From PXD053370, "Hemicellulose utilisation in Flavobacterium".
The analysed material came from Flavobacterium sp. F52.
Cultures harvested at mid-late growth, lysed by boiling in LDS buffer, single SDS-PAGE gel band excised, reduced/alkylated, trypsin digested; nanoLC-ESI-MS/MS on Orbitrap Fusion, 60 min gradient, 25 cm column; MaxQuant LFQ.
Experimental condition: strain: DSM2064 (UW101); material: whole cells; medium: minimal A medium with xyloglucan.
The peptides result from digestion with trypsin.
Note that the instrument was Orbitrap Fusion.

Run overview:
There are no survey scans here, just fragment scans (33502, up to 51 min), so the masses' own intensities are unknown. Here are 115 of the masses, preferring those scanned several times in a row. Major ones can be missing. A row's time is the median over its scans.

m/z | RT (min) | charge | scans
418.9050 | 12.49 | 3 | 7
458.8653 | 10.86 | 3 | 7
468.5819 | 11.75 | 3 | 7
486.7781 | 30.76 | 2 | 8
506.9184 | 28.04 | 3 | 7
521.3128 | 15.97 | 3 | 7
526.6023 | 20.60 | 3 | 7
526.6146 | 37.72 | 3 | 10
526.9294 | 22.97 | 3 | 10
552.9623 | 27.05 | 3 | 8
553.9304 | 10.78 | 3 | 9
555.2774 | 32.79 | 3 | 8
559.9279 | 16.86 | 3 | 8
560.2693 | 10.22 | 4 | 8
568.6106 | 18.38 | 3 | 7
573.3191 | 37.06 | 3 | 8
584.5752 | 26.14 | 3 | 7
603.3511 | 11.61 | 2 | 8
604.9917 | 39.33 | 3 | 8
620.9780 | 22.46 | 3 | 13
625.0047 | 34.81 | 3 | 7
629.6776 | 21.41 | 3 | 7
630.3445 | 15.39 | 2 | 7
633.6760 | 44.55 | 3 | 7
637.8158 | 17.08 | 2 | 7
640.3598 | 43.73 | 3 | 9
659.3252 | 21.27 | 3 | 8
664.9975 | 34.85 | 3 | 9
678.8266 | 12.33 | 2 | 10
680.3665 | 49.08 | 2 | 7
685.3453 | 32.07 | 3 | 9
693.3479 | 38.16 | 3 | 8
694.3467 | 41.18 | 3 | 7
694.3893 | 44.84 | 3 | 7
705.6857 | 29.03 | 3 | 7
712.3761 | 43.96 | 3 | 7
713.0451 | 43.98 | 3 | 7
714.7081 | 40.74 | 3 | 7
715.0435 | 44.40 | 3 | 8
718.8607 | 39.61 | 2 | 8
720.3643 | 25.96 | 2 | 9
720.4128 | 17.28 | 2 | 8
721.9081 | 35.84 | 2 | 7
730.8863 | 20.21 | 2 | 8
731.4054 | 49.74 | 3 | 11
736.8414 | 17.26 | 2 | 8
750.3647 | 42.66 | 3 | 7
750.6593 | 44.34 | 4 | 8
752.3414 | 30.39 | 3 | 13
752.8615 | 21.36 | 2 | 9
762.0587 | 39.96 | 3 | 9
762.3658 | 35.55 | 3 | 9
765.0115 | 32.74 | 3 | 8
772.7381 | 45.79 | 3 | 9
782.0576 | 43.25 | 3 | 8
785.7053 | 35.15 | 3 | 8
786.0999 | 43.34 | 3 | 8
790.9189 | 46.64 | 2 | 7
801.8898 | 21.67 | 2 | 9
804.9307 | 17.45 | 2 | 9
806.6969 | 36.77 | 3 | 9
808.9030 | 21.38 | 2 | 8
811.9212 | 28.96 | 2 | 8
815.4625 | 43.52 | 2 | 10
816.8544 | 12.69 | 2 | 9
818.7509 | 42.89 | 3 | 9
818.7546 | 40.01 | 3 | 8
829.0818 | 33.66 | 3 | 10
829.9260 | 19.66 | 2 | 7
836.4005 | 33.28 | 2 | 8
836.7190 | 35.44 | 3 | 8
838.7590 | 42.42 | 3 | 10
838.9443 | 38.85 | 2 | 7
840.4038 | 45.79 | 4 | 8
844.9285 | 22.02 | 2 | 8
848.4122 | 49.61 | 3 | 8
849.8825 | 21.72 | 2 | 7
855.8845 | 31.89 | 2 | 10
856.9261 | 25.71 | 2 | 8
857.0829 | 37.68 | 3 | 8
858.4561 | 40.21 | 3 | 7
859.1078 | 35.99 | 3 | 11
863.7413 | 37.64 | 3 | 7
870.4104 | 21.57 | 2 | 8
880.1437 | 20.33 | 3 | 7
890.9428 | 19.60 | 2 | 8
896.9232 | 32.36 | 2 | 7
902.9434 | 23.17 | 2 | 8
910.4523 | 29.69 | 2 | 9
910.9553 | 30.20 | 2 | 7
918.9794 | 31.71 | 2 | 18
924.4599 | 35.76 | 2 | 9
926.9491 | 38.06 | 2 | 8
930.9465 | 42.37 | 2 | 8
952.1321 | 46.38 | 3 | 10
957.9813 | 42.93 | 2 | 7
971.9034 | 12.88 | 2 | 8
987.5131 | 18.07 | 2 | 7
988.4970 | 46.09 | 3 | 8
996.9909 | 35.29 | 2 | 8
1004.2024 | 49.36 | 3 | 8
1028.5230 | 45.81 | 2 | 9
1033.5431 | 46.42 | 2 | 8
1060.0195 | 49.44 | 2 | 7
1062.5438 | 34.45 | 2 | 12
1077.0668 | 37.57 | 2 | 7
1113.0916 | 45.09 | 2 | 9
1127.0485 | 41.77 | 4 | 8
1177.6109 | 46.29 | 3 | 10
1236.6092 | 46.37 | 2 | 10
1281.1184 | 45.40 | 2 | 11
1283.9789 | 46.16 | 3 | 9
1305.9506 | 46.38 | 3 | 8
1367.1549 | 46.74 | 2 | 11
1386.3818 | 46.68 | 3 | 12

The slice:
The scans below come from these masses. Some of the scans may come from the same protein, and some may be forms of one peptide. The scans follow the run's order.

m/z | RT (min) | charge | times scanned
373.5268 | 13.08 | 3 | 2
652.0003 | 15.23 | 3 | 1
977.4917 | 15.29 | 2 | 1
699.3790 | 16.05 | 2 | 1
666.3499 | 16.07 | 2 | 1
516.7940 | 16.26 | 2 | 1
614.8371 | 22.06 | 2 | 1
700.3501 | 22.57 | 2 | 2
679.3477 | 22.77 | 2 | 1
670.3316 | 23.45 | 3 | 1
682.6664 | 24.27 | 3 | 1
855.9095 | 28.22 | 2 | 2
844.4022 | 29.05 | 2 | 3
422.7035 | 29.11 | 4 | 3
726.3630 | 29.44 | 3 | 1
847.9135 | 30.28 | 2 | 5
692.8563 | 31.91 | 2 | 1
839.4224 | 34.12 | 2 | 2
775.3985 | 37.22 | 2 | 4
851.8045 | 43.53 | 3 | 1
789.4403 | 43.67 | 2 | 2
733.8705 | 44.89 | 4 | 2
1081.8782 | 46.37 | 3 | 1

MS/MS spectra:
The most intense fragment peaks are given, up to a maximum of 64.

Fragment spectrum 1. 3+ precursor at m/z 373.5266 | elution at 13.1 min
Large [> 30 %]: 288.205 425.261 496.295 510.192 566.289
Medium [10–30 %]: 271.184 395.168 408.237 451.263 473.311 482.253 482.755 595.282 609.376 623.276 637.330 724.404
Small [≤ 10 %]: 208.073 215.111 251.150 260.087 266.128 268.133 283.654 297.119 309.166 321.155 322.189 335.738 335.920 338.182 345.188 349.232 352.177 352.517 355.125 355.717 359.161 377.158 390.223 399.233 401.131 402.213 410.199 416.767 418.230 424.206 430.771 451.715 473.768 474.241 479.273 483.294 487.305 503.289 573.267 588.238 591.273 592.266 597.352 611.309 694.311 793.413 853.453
Fragment matches: y2 +IR at 288.205, y3 +H at 425.261, y4 +A at 496.295, y5 +L at 609.376, y6 +D at 724.404, y7 +E at 853.453, b2 +HQ at 266.128, b3 +E at 395.168, b4 +D at 510.192, b5 +L at 623.276, b6 +A at 694.311, y3-NH3 at 408.237, y4-NH3 at 479.273, y7-H2O++ at 418.230, y8-H2O++ at 482.253, y8-NH3++ at 482.755, b3-H2O at 377.158, a5 at 595.282, internal HI at 251.150, internal LAH at 322.189
Match: HQEDLAHIR (0.99)
Protein: Uncharacterized protein (SAMN02927916_3721, A0ABY0M072, Flavobacterium anhuiense)

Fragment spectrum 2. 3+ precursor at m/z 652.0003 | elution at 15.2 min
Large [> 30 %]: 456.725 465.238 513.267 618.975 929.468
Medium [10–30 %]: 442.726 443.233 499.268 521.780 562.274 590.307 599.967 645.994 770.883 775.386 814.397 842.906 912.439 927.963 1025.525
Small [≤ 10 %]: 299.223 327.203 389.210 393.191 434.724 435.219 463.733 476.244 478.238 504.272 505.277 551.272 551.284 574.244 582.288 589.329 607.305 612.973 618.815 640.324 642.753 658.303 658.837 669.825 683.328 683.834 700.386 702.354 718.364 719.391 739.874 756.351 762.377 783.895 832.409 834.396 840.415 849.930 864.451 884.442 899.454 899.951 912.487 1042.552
Fragment matches: y4 at 389.210, y5 +S at 476.244, y6 +L at 589.329, y7 +E at 718.364, y8 +N at 832.409, y9 +P at 929.468, y9++ at 465.238, y10 +L at 1042.552, y10++ at 521.780, y11++ +H at 590.307, y12++ +H at 658.837, y13++ +S at 702.354, y14++ +H at 770.883, y15++ +S at 814.397, y16++ +G at 842.906, y16+++ at 562.274, y17++ +L at 899.454, y17+++ at 599.967, y18++ +G at 927.963, y18+++ at 618.975, b4 at 327.203, b8 at 775.386, b9 +H at 912.439, b9++ at 456.725, b10 +L at 1025.525, b10++ at 513.267, b12++ +PN at 618.815, b13++ +E at 683.328, b14++ +L at 739.874, b17++ +SGG at 840.415, y14-NH3++ at 762.377, y16-NH3++ at 834.396, a9 at 884.442, prec-H2O+++ at 645.994, b13++ iso1 at 683.834, y17++ iso1 at 899.951
Match: VGLGSHSHHLPNELSGGQK (0.99)

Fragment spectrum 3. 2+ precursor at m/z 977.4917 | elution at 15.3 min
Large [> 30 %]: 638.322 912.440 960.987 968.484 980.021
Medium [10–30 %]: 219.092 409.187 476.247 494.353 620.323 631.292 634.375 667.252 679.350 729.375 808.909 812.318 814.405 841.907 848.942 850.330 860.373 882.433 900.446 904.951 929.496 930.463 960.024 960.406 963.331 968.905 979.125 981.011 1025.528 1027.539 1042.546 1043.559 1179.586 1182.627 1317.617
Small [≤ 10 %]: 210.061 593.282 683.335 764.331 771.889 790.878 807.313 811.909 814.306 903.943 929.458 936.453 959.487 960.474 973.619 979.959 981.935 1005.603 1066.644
Same neutral mass as scan 2, at another charge and at about the same time. Shared peaks include that scan's b9, b10, b13++, y5, y9, y10 and y15++.
Fragment matches: y5 at 476.247, y9 at 929.458, y10 +L at 1042.546, y15++ at 814.405, b7 at 638.322, b9 +HH at 912.440, b10 +L at 1025.528, b13++ +PNE at 683.335, b16++ +LSG at 811.909, b7-H2O at 620.323, prec-H2O++ at 968.484
Match: VGLGSHSHHLPNELSGGQK (0.90)

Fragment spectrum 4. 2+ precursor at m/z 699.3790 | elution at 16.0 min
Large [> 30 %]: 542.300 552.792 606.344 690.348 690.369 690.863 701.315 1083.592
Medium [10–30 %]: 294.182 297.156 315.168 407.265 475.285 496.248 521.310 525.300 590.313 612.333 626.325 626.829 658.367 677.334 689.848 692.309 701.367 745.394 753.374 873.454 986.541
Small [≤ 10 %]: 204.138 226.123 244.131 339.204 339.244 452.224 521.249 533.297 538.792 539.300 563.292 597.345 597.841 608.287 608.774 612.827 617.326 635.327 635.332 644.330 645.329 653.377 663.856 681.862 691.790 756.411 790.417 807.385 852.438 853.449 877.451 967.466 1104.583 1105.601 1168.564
Fragment matches: y2 +FK at 294.182, y3 +L at 407.265, y4 +N at 521.310, y5 +H at 658.367, y6 +S at 745.394, y7 +Q at 873.454, y8 +I at 986.541, y9 +P at 1083.592, y9++ at 542.300, y10++ +K at 606.344, y11++ +D at 663.856, b3 +ADK at 315.168, b5 +PI at 525.300, b8 +QSH at 877.451, b9++ +N at 496.248, b10 +L at 1104.583, b10++ at 552.792, b11++ +F at 626.325, y9-H2O++ at 533.297, y10-H2O++ at 597.345, y10-NH3++ at 597.841, b3-H2O at 297.156, b11-H2O++ at 617.326, prec-H2O++ at 690.369, prec-NH3++ at 690.863, internal DK at 244.131, internal PIQ at 339.204, internal SHNL at 452.224, internal PIQSH at 563.292, internal PIQSHN at 677.334, b11++ iso1 at 626.829
Match: ADKPIQSHNLFK (0.99)

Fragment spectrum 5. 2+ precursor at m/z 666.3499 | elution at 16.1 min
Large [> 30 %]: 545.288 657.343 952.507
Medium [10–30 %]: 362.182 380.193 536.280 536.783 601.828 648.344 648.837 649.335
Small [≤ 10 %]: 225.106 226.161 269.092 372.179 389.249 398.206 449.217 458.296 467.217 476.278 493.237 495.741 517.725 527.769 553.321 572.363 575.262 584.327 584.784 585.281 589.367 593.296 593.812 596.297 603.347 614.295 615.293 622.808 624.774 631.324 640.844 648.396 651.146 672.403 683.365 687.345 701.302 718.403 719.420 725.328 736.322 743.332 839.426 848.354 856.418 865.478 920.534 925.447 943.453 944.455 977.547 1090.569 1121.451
Fragment matches: y3 +NKK at 389.249, y4 +S at 476.278, y5 +L at 589.367, y6 +E at 718.403, y7 +F at 865.478, y8 +S at 952.507, y9++ +H at 545.288, y10++ +I at 601.828, b3 +EIH at 380.193, b4 +S at 467.217, b5 +F at 614.295, b6 +E at 743.332, b6++ at 372.179, b7 +L at 856.418, b8 +S at 943.453, b10++ +NK at 593.296, y9-H2O++ at 536.280, y9-NH3++ at 536.783, b3-H2O at 362.182, b4-H2O at 449.217, b6-H2O at 725.328, b8-H2O at 925.447, b10-NH3++ at 584.784, prec-H2O++ at 657.343, b10-NH3++ iso1 at 585.281
Match: EIHSFELSNKK (0.99)

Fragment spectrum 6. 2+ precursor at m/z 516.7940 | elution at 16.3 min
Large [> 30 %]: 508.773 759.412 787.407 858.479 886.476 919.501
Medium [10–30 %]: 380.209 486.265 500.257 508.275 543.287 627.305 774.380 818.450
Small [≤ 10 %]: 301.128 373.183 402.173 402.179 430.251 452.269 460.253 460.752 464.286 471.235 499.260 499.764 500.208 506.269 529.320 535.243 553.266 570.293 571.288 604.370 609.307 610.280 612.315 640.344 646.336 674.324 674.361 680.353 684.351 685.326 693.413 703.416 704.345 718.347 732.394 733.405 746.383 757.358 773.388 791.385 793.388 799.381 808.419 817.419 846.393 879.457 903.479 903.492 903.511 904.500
Fragment matches: y6 at 703.416, y7 +D at 818.450, y8 +T at 919.501, y8++ at 460.253, b4 at 486.265, b5 +G at 543.287, b6 +P at 640.344, b7 +F at 787.407, b8 +V at 886.476, a7 at 759.412, a8 at 858.479, prec-NH3++ at 508.275, internal TDR at 373.183
Match: ITDRGPFVK (0.99)
Protein: Probable endolytic peptidoglycan transglycosylase RlpA (rlpA, A0A444W0J0, Flavobacterium anhuiense)

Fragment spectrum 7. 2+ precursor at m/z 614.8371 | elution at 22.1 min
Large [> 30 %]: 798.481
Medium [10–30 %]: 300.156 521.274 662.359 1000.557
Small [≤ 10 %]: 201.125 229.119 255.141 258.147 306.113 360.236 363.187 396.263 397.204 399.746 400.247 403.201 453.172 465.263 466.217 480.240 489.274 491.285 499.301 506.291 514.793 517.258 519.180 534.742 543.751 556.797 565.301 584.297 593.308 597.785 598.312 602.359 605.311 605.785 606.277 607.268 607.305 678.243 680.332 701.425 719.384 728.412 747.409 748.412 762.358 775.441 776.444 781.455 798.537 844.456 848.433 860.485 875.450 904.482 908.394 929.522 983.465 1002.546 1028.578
Fragment matches: y3 +GKR at 360.236, y4 +E at 489.274, y5 +L at 602.359, y6 +V at 701.425, y7 +P at 798.481, y7++ at 399.746, y8 +M at 929.522, y8++ at 465.263, y9 +A at 1000.557, y10++ +E at 565.301, b2 +VE at 229.119, b3 +A at 300.156, y7-NH3 at 781.455, y10-NH3++ at 556.797, a2 at 201.125
Match: VEAMPVLEGKR (0.99)
Protein: Translation initiation factor IF-3 (infC, A0ABY0M4F6, Flavobacterium anhuiense)

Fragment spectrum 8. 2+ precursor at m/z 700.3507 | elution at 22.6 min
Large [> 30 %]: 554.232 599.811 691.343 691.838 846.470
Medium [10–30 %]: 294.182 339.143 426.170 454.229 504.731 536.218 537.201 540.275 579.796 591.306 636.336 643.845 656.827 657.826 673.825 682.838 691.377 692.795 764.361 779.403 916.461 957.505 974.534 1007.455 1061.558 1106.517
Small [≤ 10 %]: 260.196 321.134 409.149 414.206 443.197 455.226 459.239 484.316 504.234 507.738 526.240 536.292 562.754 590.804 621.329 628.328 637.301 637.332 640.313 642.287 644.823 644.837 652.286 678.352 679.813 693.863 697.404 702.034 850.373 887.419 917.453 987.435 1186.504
Fragment matches: y2 +FK at 294.182, y5 +QDV at 636.336, y7 +PI at 846.470, y8 +Q at 974.534, y9 +S at 1061.558, y10++ +H at 599.811, y11++ +N at 656.827, b3 +SNH at 339.143, b4 +S at 426.170, b5 +Q at 554.232, b7 +PI at 764.361, b9 +QD at 1007.455, b9++ at 504.234, b10 +V at 1106.517, y8-NH3 at 957.505, y10-H2O++ at 590.804, y10-NH3++ at 591.306, b3-H2O at 321.134, b4-NH3 at 409.149, b5-H2O at 536.218, b5-NH3 at 537.201, a5 at 526.240, prec-H2O++ at 691.343, prec-NH3++ at 691.838, internal PIQD at 454.229
Match: SNHSQPIQDVFK (0.99)
Looks chimeric with: IKELHTFEGLGR (2+, m/z 700.39): b4 at 484.316, y6 at 678.352, y7 at 779.403, y8 at 916.461

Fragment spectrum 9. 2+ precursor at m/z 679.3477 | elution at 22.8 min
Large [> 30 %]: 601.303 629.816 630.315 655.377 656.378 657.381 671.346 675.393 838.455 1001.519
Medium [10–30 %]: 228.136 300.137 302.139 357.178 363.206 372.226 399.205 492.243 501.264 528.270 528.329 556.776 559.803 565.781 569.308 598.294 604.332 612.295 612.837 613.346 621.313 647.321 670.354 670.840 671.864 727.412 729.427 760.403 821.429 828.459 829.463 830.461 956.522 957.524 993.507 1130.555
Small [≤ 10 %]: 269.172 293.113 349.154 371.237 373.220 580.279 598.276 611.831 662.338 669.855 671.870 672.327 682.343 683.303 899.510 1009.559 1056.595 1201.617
Fragment matches: y3 +PQK at 372.226, y4 +R at 528.329, y5 +F at 675.393, y6 +Y at 838.455, y7 +Y at 1001.519, y7++ at 501.264, y8 +E at 1130.555, y8++ at 565.781, y9 +A at 1201.617, y9++ at 601.303, y10++ +G at 629.816, b3 +VGA at 228.136, b4 +E at 357.178, b6 +YY at 683.303, y6-NH3 at 821.429, y8-H2O++ at 556.776, y10-NH3++ at 621.313, prec-H2O++ at 670.354, prec-NH3++ at 670.840, internal EY at 293.113, y10++ iso1 at 630.315
Match: VGAEYYFRPQK (0.99)

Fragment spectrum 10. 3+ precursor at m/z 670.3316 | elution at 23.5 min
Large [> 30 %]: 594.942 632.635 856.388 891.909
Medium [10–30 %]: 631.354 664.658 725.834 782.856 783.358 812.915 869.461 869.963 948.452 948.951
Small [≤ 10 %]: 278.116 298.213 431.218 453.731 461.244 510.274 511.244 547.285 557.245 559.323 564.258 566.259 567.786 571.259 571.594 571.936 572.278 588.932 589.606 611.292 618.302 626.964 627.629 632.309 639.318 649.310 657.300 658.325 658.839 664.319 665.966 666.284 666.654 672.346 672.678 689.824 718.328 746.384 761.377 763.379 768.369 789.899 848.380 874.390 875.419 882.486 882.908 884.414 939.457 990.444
Fragment matches: y4 at 461.244, y6 +GL at 631.354, y7 +D at 746.384, y8 +E at 875.419, y9 +D at 990.444, y10++ +H at 564.258, y12++ +SV at 657.300, y13++ +H at 725.834, y14++ +N at 782.856, y15++ +F at 856.388, y15+++ at 571.259, y16++ +A at 891.909, y16+++ at 594.942, y17++ +L at 948.452, y17+++ at 632.635, b3 +ILA at 298.213, b5 +FN at 559.323, b8 +HSV at 882.486, b9++ +H at 510.274, b10++ +D at 567.786, b11++ +E at 632.309, b12++ +D at 689.824, b13++ +G at 718.328, y16-H2O++ at 882.908, y17-H2O++ at 939.457, prec-H2O+++ at 664.319, prec-NH3+++ at 664.658, y14++ iso1 at 783.358, y17++ iso1 at 948.951
Match: ILAFNHSVHDEDGLQTGR (0.99)
Protein: Uncharacterized protein (BB050_03793, A0AAC9D7J5, Flavobacterium anhuiense)

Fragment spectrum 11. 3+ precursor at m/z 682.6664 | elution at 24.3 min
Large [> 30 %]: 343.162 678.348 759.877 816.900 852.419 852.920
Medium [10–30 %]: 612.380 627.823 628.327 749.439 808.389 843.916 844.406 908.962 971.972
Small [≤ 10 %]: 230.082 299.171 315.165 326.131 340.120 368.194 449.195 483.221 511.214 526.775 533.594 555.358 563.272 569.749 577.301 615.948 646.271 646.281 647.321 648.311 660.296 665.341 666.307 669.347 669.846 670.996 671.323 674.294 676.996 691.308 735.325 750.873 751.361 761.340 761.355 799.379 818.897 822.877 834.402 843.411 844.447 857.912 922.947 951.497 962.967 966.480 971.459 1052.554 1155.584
Fragment matches: y5 at 555.358, y6 +G at 612.380, y7 +H at 749.439, y9 +SD at 951.497, y10 +T at 1052.554, y10++ at 526.775, y11++ +T at 577.301, y12++ +T at 627.823, y13++ +T at 678.348, y14++ +Y at 759.877, y15++ +N at 816.900, y16++ +A at 852.419, y17++ +I at 908.962, y18++ +D at 966.480, b3 +NDI at 343.162, b6 +ANY at 691.308, y13-H2O++ at 669.347, y14-H2O++ at 750.873, y14-NH3++ at 751.361, y15-NH3++ at 808.389, y16-H2O++ at 843.411, y16-NH3++ at 843.916, b3-NH3 at 326.131, b5-NH3 at 511.214, a3 at 315.165, prec-NH3+++ at 676.996, internal IAN at 299.171, y12++ iso1 at 628.327, y13-H2O++ iso1 at 669.846, y16++ iso1 at 852.920
Match: NDIANYTTTTSDHGPVIAR (0.99)
Protein: Por secretion system C-terminal sorting domain-containing protein (SAMN02927916_3875, A0ABY0M0V5, Flavobacterium anhuiense)

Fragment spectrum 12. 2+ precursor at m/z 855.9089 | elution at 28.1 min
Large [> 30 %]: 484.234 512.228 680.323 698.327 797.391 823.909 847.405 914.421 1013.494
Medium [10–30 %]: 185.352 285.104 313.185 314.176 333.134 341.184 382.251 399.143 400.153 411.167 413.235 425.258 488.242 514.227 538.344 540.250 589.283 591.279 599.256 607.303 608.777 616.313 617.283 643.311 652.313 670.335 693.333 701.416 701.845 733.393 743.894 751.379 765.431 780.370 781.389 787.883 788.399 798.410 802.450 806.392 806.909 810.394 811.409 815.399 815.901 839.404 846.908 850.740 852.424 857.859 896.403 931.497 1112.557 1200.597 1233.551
Fragment matches: y5 at 607.303, y8 +GSY at 914.421, y9 +V at 1013.494, y10 +V at 1112.557, b2 +M[+15.9949]H at 285.104, b3 +N at 399.143, b4 +L at 512.228, b5 +S at 599.256, b6 +V at 698.327, b7 +V at 797.391, b11 at 1233.551, b11++ at 617.283, y3-H2O at 313.185, y3-NH3 at 314.176, y7-H2O at 839.404, y8-H2O at 896.403, b6-H2O at 680.323, b7-CH4SO at 733.393, b7-NH3 at 780.370, b11-NH3++ at 608.777, a4 at 484.234, a6 at 670.335, prec-CH4SO++ at 823.909, prec-H2O++ at 846.908, prec-NH3++ at 847.405
Match: M[+15.9949]HNLSVVGSYEFSPK (0.98)

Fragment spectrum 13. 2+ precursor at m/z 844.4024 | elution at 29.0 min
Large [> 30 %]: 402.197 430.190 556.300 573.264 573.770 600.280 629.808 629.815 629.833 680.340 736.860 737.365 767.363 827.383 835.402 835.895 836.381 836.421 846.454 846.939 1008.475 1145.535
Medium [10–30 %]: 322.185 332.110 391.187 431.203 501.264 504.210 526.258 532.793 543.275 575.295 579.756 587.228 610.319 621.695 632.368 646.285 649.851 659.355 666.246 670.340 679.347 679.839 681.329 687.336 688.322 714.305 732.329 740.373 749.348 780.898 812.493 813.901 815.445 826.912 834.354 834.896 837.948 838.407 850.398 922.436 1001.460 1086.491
Fragment matches: y2 +FR at 322.185, y4 +PH at 556.300, y5 +M at 687.336, y6 +Y at 850.398, y8 +SA at 1008.475, y9 +H at 1145.535, y9++ at 573.264, y10++ +L at 629.808, y11++ +V at 679.347, y12++ +D at 736.860, b4 at 430.190, b5 +L at 543.275, b6 +H at 680.340, b7 +S at 767.363, b8 +A at 838.407, b9 +Y at 1001.460, y11-H2O++ at 670.340, b5-NH3 at 526.258, b7-H2O at 749.348, a4 at 402.197, prec-H2O++ at 835.402, prec-NH3++ at 835.895, y12++ iso1 at 737.365
Match: SQDVLHSAYMPHFR (0.99)

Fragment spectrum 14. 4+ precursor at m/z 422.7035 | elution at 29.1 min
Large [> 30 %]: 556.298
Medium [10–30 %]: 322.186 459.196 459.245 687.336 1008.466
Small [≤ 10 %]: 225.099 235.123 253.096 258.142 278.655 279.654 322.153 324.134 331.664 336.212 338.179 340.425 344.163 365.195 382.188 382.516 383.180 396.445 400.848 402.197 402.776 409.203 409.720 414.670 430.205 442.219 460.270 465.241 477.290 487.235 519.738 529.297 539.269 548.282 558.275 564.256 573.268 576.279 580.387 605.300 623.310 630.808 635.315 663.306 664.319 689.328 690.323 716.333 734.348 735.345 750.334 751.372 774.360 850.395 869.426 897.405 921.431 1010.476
Same neutral mass as scan 13, at another charge and at about the same time. Shared peaks include that scan's y2, y4, y5, y6, y8 and y9++.
Fragment matches: y2 +FR at 322.186, y3 +H at 459.245, y4 +P at 556.298, y4++ at 278.655, y5 +M at 687.336, y6 +Y at 850.395, y7 +A at 921.431, y8 +S at 1008.466, y9++ +H at 573.268, y9+++ at 382.516, y3-NH3 at 442.219, y4-NH3 at 539.269, y9-H2O++ at 564.256, b6-NH3 at 663.306, b6-H2O++ at 331.664, b7-NH3 at 750.334, internal HS at 225.099, internal LHS at 338.179, internal PHF at 382.188, internal HSAY at 459.196, internal DVLH at 465.241
Match: SQDVLHSAYMPHFR (0.99)

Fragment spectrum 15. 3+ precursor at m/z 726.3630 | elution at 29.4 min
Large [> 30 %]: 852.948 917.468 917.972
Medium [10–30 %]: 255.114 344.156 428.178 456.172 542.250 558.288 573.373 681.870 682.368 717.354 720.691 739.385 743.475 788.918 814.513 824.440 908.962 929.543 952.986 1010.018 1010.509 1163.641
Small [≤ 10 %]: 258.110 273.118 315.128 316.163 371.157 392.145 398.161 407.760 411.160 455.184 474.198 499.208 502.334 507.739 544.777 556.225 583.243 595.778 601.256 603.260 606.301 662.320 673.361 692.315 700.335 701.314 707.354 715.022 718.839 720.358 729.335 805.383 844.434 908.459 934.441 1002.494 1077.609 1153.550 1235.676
Fragment matches: y4 at 502.334, y5 +A at 573.373, y7 +GI at 743.475, y8 +A at 814.513, y8++ at 407.760, y9 +D at 929.543, y11 +SF at 1163.641, y13++ +QA at 681.870, y14++ +D at 739.385, y15++ +V at 788.918, y16++ +A at 824.440, y17++ +G at 852.948, y18++ +E at 917.468, y19++ +A at 952.986, y20++ +N at 1010.018, y21+++ +T at 707.354, b3 +GTN at 273.118, b4 +A at 344.156, b7 +EGA at 601.256, y13-NH3++ at 673.361, y17-NH3++ at 844.434, y18-H2O++ at 908.459, y18-NH3++ at 908.962, b5-H2O at 455.184, b5-NH3 at 456.172, b7-H2O at 583.243, a4 at 316.163, prec-H2O+++ at 720.358, prec-NH3+++ at 720.691, internal AEG at 258.110, internal NAE at 315.128, y13++ iso1 at 682.368, y18++ iso1 at 917.972
Match: GTNAEGAVDQASFDAGIANIKK (0.99)

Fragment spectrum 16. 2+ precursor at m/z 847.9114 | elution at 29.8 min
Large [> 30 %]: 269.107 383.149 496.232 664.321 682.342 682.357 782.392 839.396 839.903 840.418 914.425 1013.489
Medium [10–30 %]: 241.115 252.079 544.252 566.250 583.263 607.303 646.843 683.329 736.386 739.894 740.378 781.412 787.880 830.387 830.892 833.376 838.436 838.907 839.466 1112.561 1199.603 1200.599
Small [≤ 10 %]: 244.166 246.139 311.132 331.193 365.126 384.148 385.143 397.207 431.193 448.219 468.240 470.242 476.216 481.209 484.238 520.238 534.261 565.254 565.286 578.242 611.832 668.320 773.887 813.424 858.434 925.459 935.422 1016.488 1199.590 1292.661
Relative to scan 12, the neutral mass is about 16.00 Da lighter. Shared peaks include scan 12's y5, y8, y9 and y10. Moved by the same mass: that scan's b2 to 269.107, b3 to 383.149, b4 to 496.232, b5 to 583.263, b6 to 682.342.
Fragment matches: y2 +PK at 244.166, y3 +S at 331.193, y5 +EF at 607.303, y8 +GSY at 914.425, y9 +V at 1013.489, y10 +V at 1112.561, y11 +S at 1199.590, y14++ +HNL at 782.392, b2 +MH at 269.107, b3 +N at 383.149, b4 +L at 496.232, b5 +S at 583.263, b6 +V at 682.342, b7 +V at 781.412, b8 +G at 838.436, b9 +S at 925.459, y14-NH3++ at 773.887, b5-H2O at 565.254, b5-NH3 at 566.250, b6-H2O at 664.321, a2 at 241.115, a4 at 468.240, prec-H2O++ at 838.907, prec-NH3++ at 839.396, prec-NH3++ iso1 at 839.903
Match: MHNLSVVGSYEFSPK (0.99)

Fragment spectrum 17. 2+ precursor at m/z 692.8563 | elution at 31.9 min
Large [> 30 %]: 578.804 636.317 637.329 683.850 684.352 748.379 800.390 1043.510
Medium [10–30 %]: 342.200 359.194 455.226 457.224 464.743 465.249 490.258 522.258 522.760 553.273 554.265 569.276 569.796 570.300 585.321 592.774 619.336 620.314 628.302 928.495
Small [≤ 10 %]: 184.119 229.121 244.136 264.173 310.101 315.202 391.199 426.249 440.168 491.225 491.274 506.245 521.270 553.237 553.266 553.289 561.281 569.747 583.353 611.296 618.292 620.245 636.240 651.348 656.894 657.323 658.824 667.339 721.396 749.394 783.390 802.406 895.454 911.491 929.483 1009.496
Fragment matches: y4 at 490.258, y5 +F at 637.329, y6 +Y at 800.390, y7 +K at 928.495, y7++ at 464.743, y8 +D at 1043.510, y8++ at 522.258, y9++ +L at 578.804, y10++ +D at 636.317, b2 +LD at 229.121, b3 +L at 342.200, b4 +D at 457.224, b5 +K at 585.321, b6 +Y at 748.379, b7 +F at 895.454, b8 +N at 1009.496, b9++ +Q at 569.276, y3-NH3 at 359.194, y9-H2O++ at 569.796, b10-NH3++ at 611.296, prec-H2O++ at 683.850, prec-NH3++ at 684.352, internal FNQT at 491.225, internal YFNQ at 553.237, internal KYFN at 553.273
Match: LDLDKYFNQTK (0.99)

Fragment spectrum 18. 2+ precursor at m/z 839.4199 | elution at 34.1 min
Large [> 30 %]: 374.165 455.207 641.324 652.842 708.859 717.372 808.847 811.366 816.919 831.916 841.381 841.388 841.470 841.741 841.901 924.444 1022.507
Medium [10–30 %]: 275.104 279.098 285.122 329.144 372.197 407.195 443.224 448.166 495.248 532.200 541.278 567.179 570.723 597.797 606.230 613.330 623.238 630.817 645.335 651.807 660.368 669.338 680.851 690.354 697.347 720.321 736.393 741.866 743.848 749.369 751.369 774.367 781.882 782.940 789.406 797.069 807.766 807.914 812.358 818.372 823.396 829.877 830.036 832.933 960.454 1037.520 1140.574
Fragment matches: y8 at 924.444, y9 +L at 1037.520, y12++ +PAV at 652.842, b4 at 374.165, b7 +PAV at 641.324, b8-H2O at 736.393, a7 at 613.330
Match: TSANPAVLLDNSSFNK (0.90)

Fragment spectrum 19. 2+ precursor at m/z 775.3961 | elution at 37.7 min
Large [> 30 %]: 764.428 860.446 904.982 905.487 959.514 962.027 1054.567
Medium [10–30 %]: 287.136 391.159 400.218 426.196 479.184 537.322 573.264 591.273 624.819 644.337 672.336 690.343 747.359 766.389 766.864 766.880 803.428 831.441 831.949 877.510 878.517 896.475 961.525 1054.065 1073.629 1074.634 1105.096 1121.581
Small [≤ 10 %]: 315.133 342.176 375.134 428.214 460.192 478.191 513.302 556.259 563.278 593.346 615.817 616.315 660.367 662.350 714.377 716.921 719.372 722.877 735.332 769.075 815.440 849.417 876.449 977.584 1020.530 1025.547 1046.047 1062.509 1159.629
Fragment matches: -
Match: no confident match
A peptide near this m/z would explain some peaks: LTGQIFDDTKQPVIGANVYIK (3+, m/z 774.09): b4 at 400.218, b5 at 513.302, b6 at 660.367, y7 at 764.428, y8 at 877.510, y10 at 1073.629

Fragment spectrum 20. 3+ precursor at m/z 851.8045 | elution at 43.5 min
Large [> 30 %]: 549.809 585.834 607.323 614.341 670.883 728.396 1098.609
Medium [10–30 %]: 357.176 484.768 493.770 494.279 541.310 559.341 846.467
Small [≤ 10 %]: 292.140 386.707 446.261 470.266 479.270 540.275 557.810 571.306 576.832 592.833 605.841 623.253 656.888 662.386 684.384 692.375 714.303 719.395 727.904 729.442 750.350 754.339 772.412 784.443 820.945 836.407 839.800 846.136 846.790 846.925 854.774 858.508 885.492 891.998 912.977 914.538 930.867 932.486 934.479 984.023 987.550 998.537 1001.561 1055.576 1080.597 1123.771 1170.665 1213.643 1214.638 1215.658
Fragment matches: y4 at 446.261, y5 +L at 559.341, y7 +GI at 729.442, y10 +GGA at 914.538, y11 +S at 1001.561, y12 +P at 1098.609, y12++ at 549.809, y13 +D at 1213.643, y13++ at 607.323, y15++ +GL at 692.375, y16++ +A at 727.904, y17++ +I at 784.443, b7 at 772.412, b7++ at 386.707, b8 +L at 885.492, b9++ +T at 493.770, b11 +IA at 1170.665, b11++ at 585.834, b12++ +G at 614.341, b13++ +L at 670.883, b14++ +D at 728.396, b19++ at 912.977, y12-H2O at 1080.597, b9-H2O++ at 484.768, b10-H2O++ at 541.310, b11-H2O++ at 576.832, b12-NH3++ at 605.841, b13-NH3++ at 662.386, b14-H2O++ at 719.395, b20-H2O++ at 932.486, prec-NH3+++ at 846.136, internal AGLD at 357.176, prec-NH3+++ iso1 at 846.467, y13 iso1 at 1214.638
Match: SANRPFVLTIAGLDPSGGAGILADIK (0.99)

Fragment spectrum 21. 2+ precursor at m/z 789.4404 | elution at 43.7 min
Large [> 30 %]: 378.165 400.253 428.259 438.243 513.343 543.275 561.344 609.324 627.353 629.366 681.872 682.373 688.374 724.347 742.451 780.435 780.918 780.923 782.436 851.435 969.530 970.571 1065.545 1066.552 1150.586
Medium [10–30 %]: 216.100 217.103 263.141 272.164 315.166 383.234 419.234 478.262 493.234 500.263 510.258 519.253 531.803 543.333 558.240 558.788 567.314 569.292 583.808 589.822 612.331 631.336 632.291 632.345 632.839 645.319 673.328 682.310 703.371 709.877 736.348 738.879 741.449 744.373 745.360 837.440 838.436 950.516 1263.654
Fragment matches: y4 at 510.258, y5 +V at 609.324, y6 +D at 724.347, y7 +L at 837.440, y8 +L at 950.516, y9 +D at 1065.545, y10++ +L at 589.822, y12++ +LA at 681.872, b4 at 400.253, b5 +L at 513.343, b7 +DL at 741.449, y4-NH3 at 493.234, b4-NH3 at 383.234, prec-H2O++ at 780.435, prec-NH3++ at 780.923, y12++ iso1 at 682.373
Match: KSLALDLLDVFDTK (0.98)

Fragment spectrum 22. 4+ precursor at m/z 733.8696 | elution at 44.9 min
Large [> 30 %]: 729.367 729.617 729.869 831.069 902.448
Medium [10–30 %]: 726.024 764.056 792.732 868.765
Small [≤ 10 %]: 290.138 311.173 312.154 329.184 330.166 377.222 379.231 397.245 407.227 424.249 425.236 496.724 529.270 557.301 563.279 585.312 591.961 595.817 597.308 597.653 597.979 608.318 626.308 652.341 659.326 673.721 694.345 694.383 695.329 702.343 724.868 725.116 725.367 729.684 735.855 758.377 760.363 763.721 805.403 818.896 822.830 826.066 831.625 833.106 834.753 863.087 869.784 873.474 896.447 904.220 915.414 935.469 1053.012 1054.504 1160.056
Fragment matches: y6++ at 377.222, y10++ at 585.312, y12++ +SM at 694.345, y15+++ +RVF at 597.308, y17+++ +AD at 659.326, y18++ +E at 1053.012, y18+++ at 702.343, y19+++ +A at 726.024, y20+++ +L at 763.721, y21+++ +S at 792.732, y22+++ +D at 831.069, y23+++ +I at 868.765, y24+++ +T at 902.448, y25+++ +V at 935.469, b3 +QVT at 329.184, b5 +ID at 557.301, b3-H2O at 311.173, b3-NH3 at 312.154, b4-H2O at 424.249, b4-NH3 at 425.236, b6-H2O at 626.308, prec-H2O++++ at 729.367, prec-NH3++++ at 729.617, internal TID at 330.166, prec-NH3++++ iso1 at 729.869, y20+++ iso1 at 764.056
Match: QVTIDSLAEADRVFSMLMGDEVPPRR (0.99)

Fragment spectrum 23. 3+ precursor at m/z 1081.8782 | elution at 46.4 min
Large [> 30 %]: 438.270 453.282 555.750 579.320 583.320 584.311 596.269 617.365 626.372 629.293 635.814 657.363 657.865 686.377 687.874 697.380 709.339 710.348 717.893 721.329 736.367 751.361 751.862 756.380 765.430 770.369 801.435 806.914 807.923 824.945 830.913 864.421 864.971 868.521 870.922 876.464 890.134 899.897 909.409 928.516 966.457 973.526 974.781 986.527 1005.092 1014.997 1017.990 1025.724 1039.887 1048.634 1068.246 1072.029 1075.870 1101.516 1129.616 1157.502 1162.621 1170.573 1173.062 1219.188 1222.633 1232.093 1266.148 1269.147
Fragment matches: y14++ at 806.914, b5 at 596.269, b6 +I at 709.339, b10 at 1157.502, b17++ at 966.457, b18++ +P at 1014.997, prec-H2O+++ at 1075.870
Match: EHTDIIGEDFLTFLGENPLLNSYDIHLK (0.60)
Protein: Cell division protein FtsX (SAMN02927916_4284, A0ABY0M2X7, Flavobacterium anhuiense), if the peptide is right

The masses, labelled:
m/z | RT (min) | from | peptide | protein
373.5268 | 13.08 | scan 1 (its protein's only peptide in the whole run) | HQEDLAHIR | Uncharacterized protein (A0ABY0M072) (rests on one peptide)
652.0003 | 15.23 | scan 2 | VGLGSHSHHLPNELSGGQK | -
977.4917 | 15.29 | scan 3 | VGLGSHSHHLPNELSGGQK | -
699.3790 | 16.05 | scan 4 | ADKPIQSHNLFK | -
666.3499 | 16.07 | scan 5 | EIHSFELSNKK | -
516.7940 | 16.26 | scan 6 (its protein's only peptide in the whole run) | ITDRGPFVK | rlpA (rests on one peptide)
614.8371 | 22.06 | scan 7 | VEAMPVLEGKR | infC
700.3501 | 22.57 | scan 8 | SNHSQPIQDVFK | -
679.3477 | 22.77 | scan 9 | VGAEYYFRPQK | -
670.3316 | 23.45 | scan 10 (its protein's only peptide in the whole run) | ILAFNHSVHDEDGLQTGR | Uncharacterized protein (A0AAC9D7J5) (rests on one peptide)
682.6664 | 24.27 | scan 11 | NDIANYTTTTSDHGPVIAR | Por secretion system C-terminal sorting domain-containing protein (A0ABY0M0V5)
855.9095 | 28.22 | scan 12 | M[+15.9949]HNLSVVGSYEFSPK | -
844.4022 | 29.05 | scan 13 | SQDVLHSAYMPHFR | -
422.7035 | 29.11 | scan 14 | SQDVLHSAYMPHFR | -
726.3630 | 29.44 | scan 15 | GTNAEGAVDQASFDAGIANIKK | -
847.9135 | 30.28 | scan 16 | MHNLSVVGSYEFSPK | -
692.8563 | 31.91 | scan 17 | LDLDKYFNQTK | -
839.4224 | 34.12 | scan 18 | TSANPAVLLDNSSFNK | -
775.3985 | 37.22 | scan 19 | unlabelled | -
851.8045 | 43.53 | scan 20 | SANRPFVLTIAGLDPSGGAGILADIK | -
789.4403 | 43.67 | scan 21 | KSLALDLLDVFDTK | -
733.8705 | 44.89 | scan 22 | QVTIDSLAEADRVFSMLMGDEVPPRR | -
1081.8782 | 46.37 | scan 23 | EHTDIIGEDFLTFLGENPLLNSYDIHLK (uncertain) | Cell division protein FtsX (A0ABY0M2X7), if the peptide is right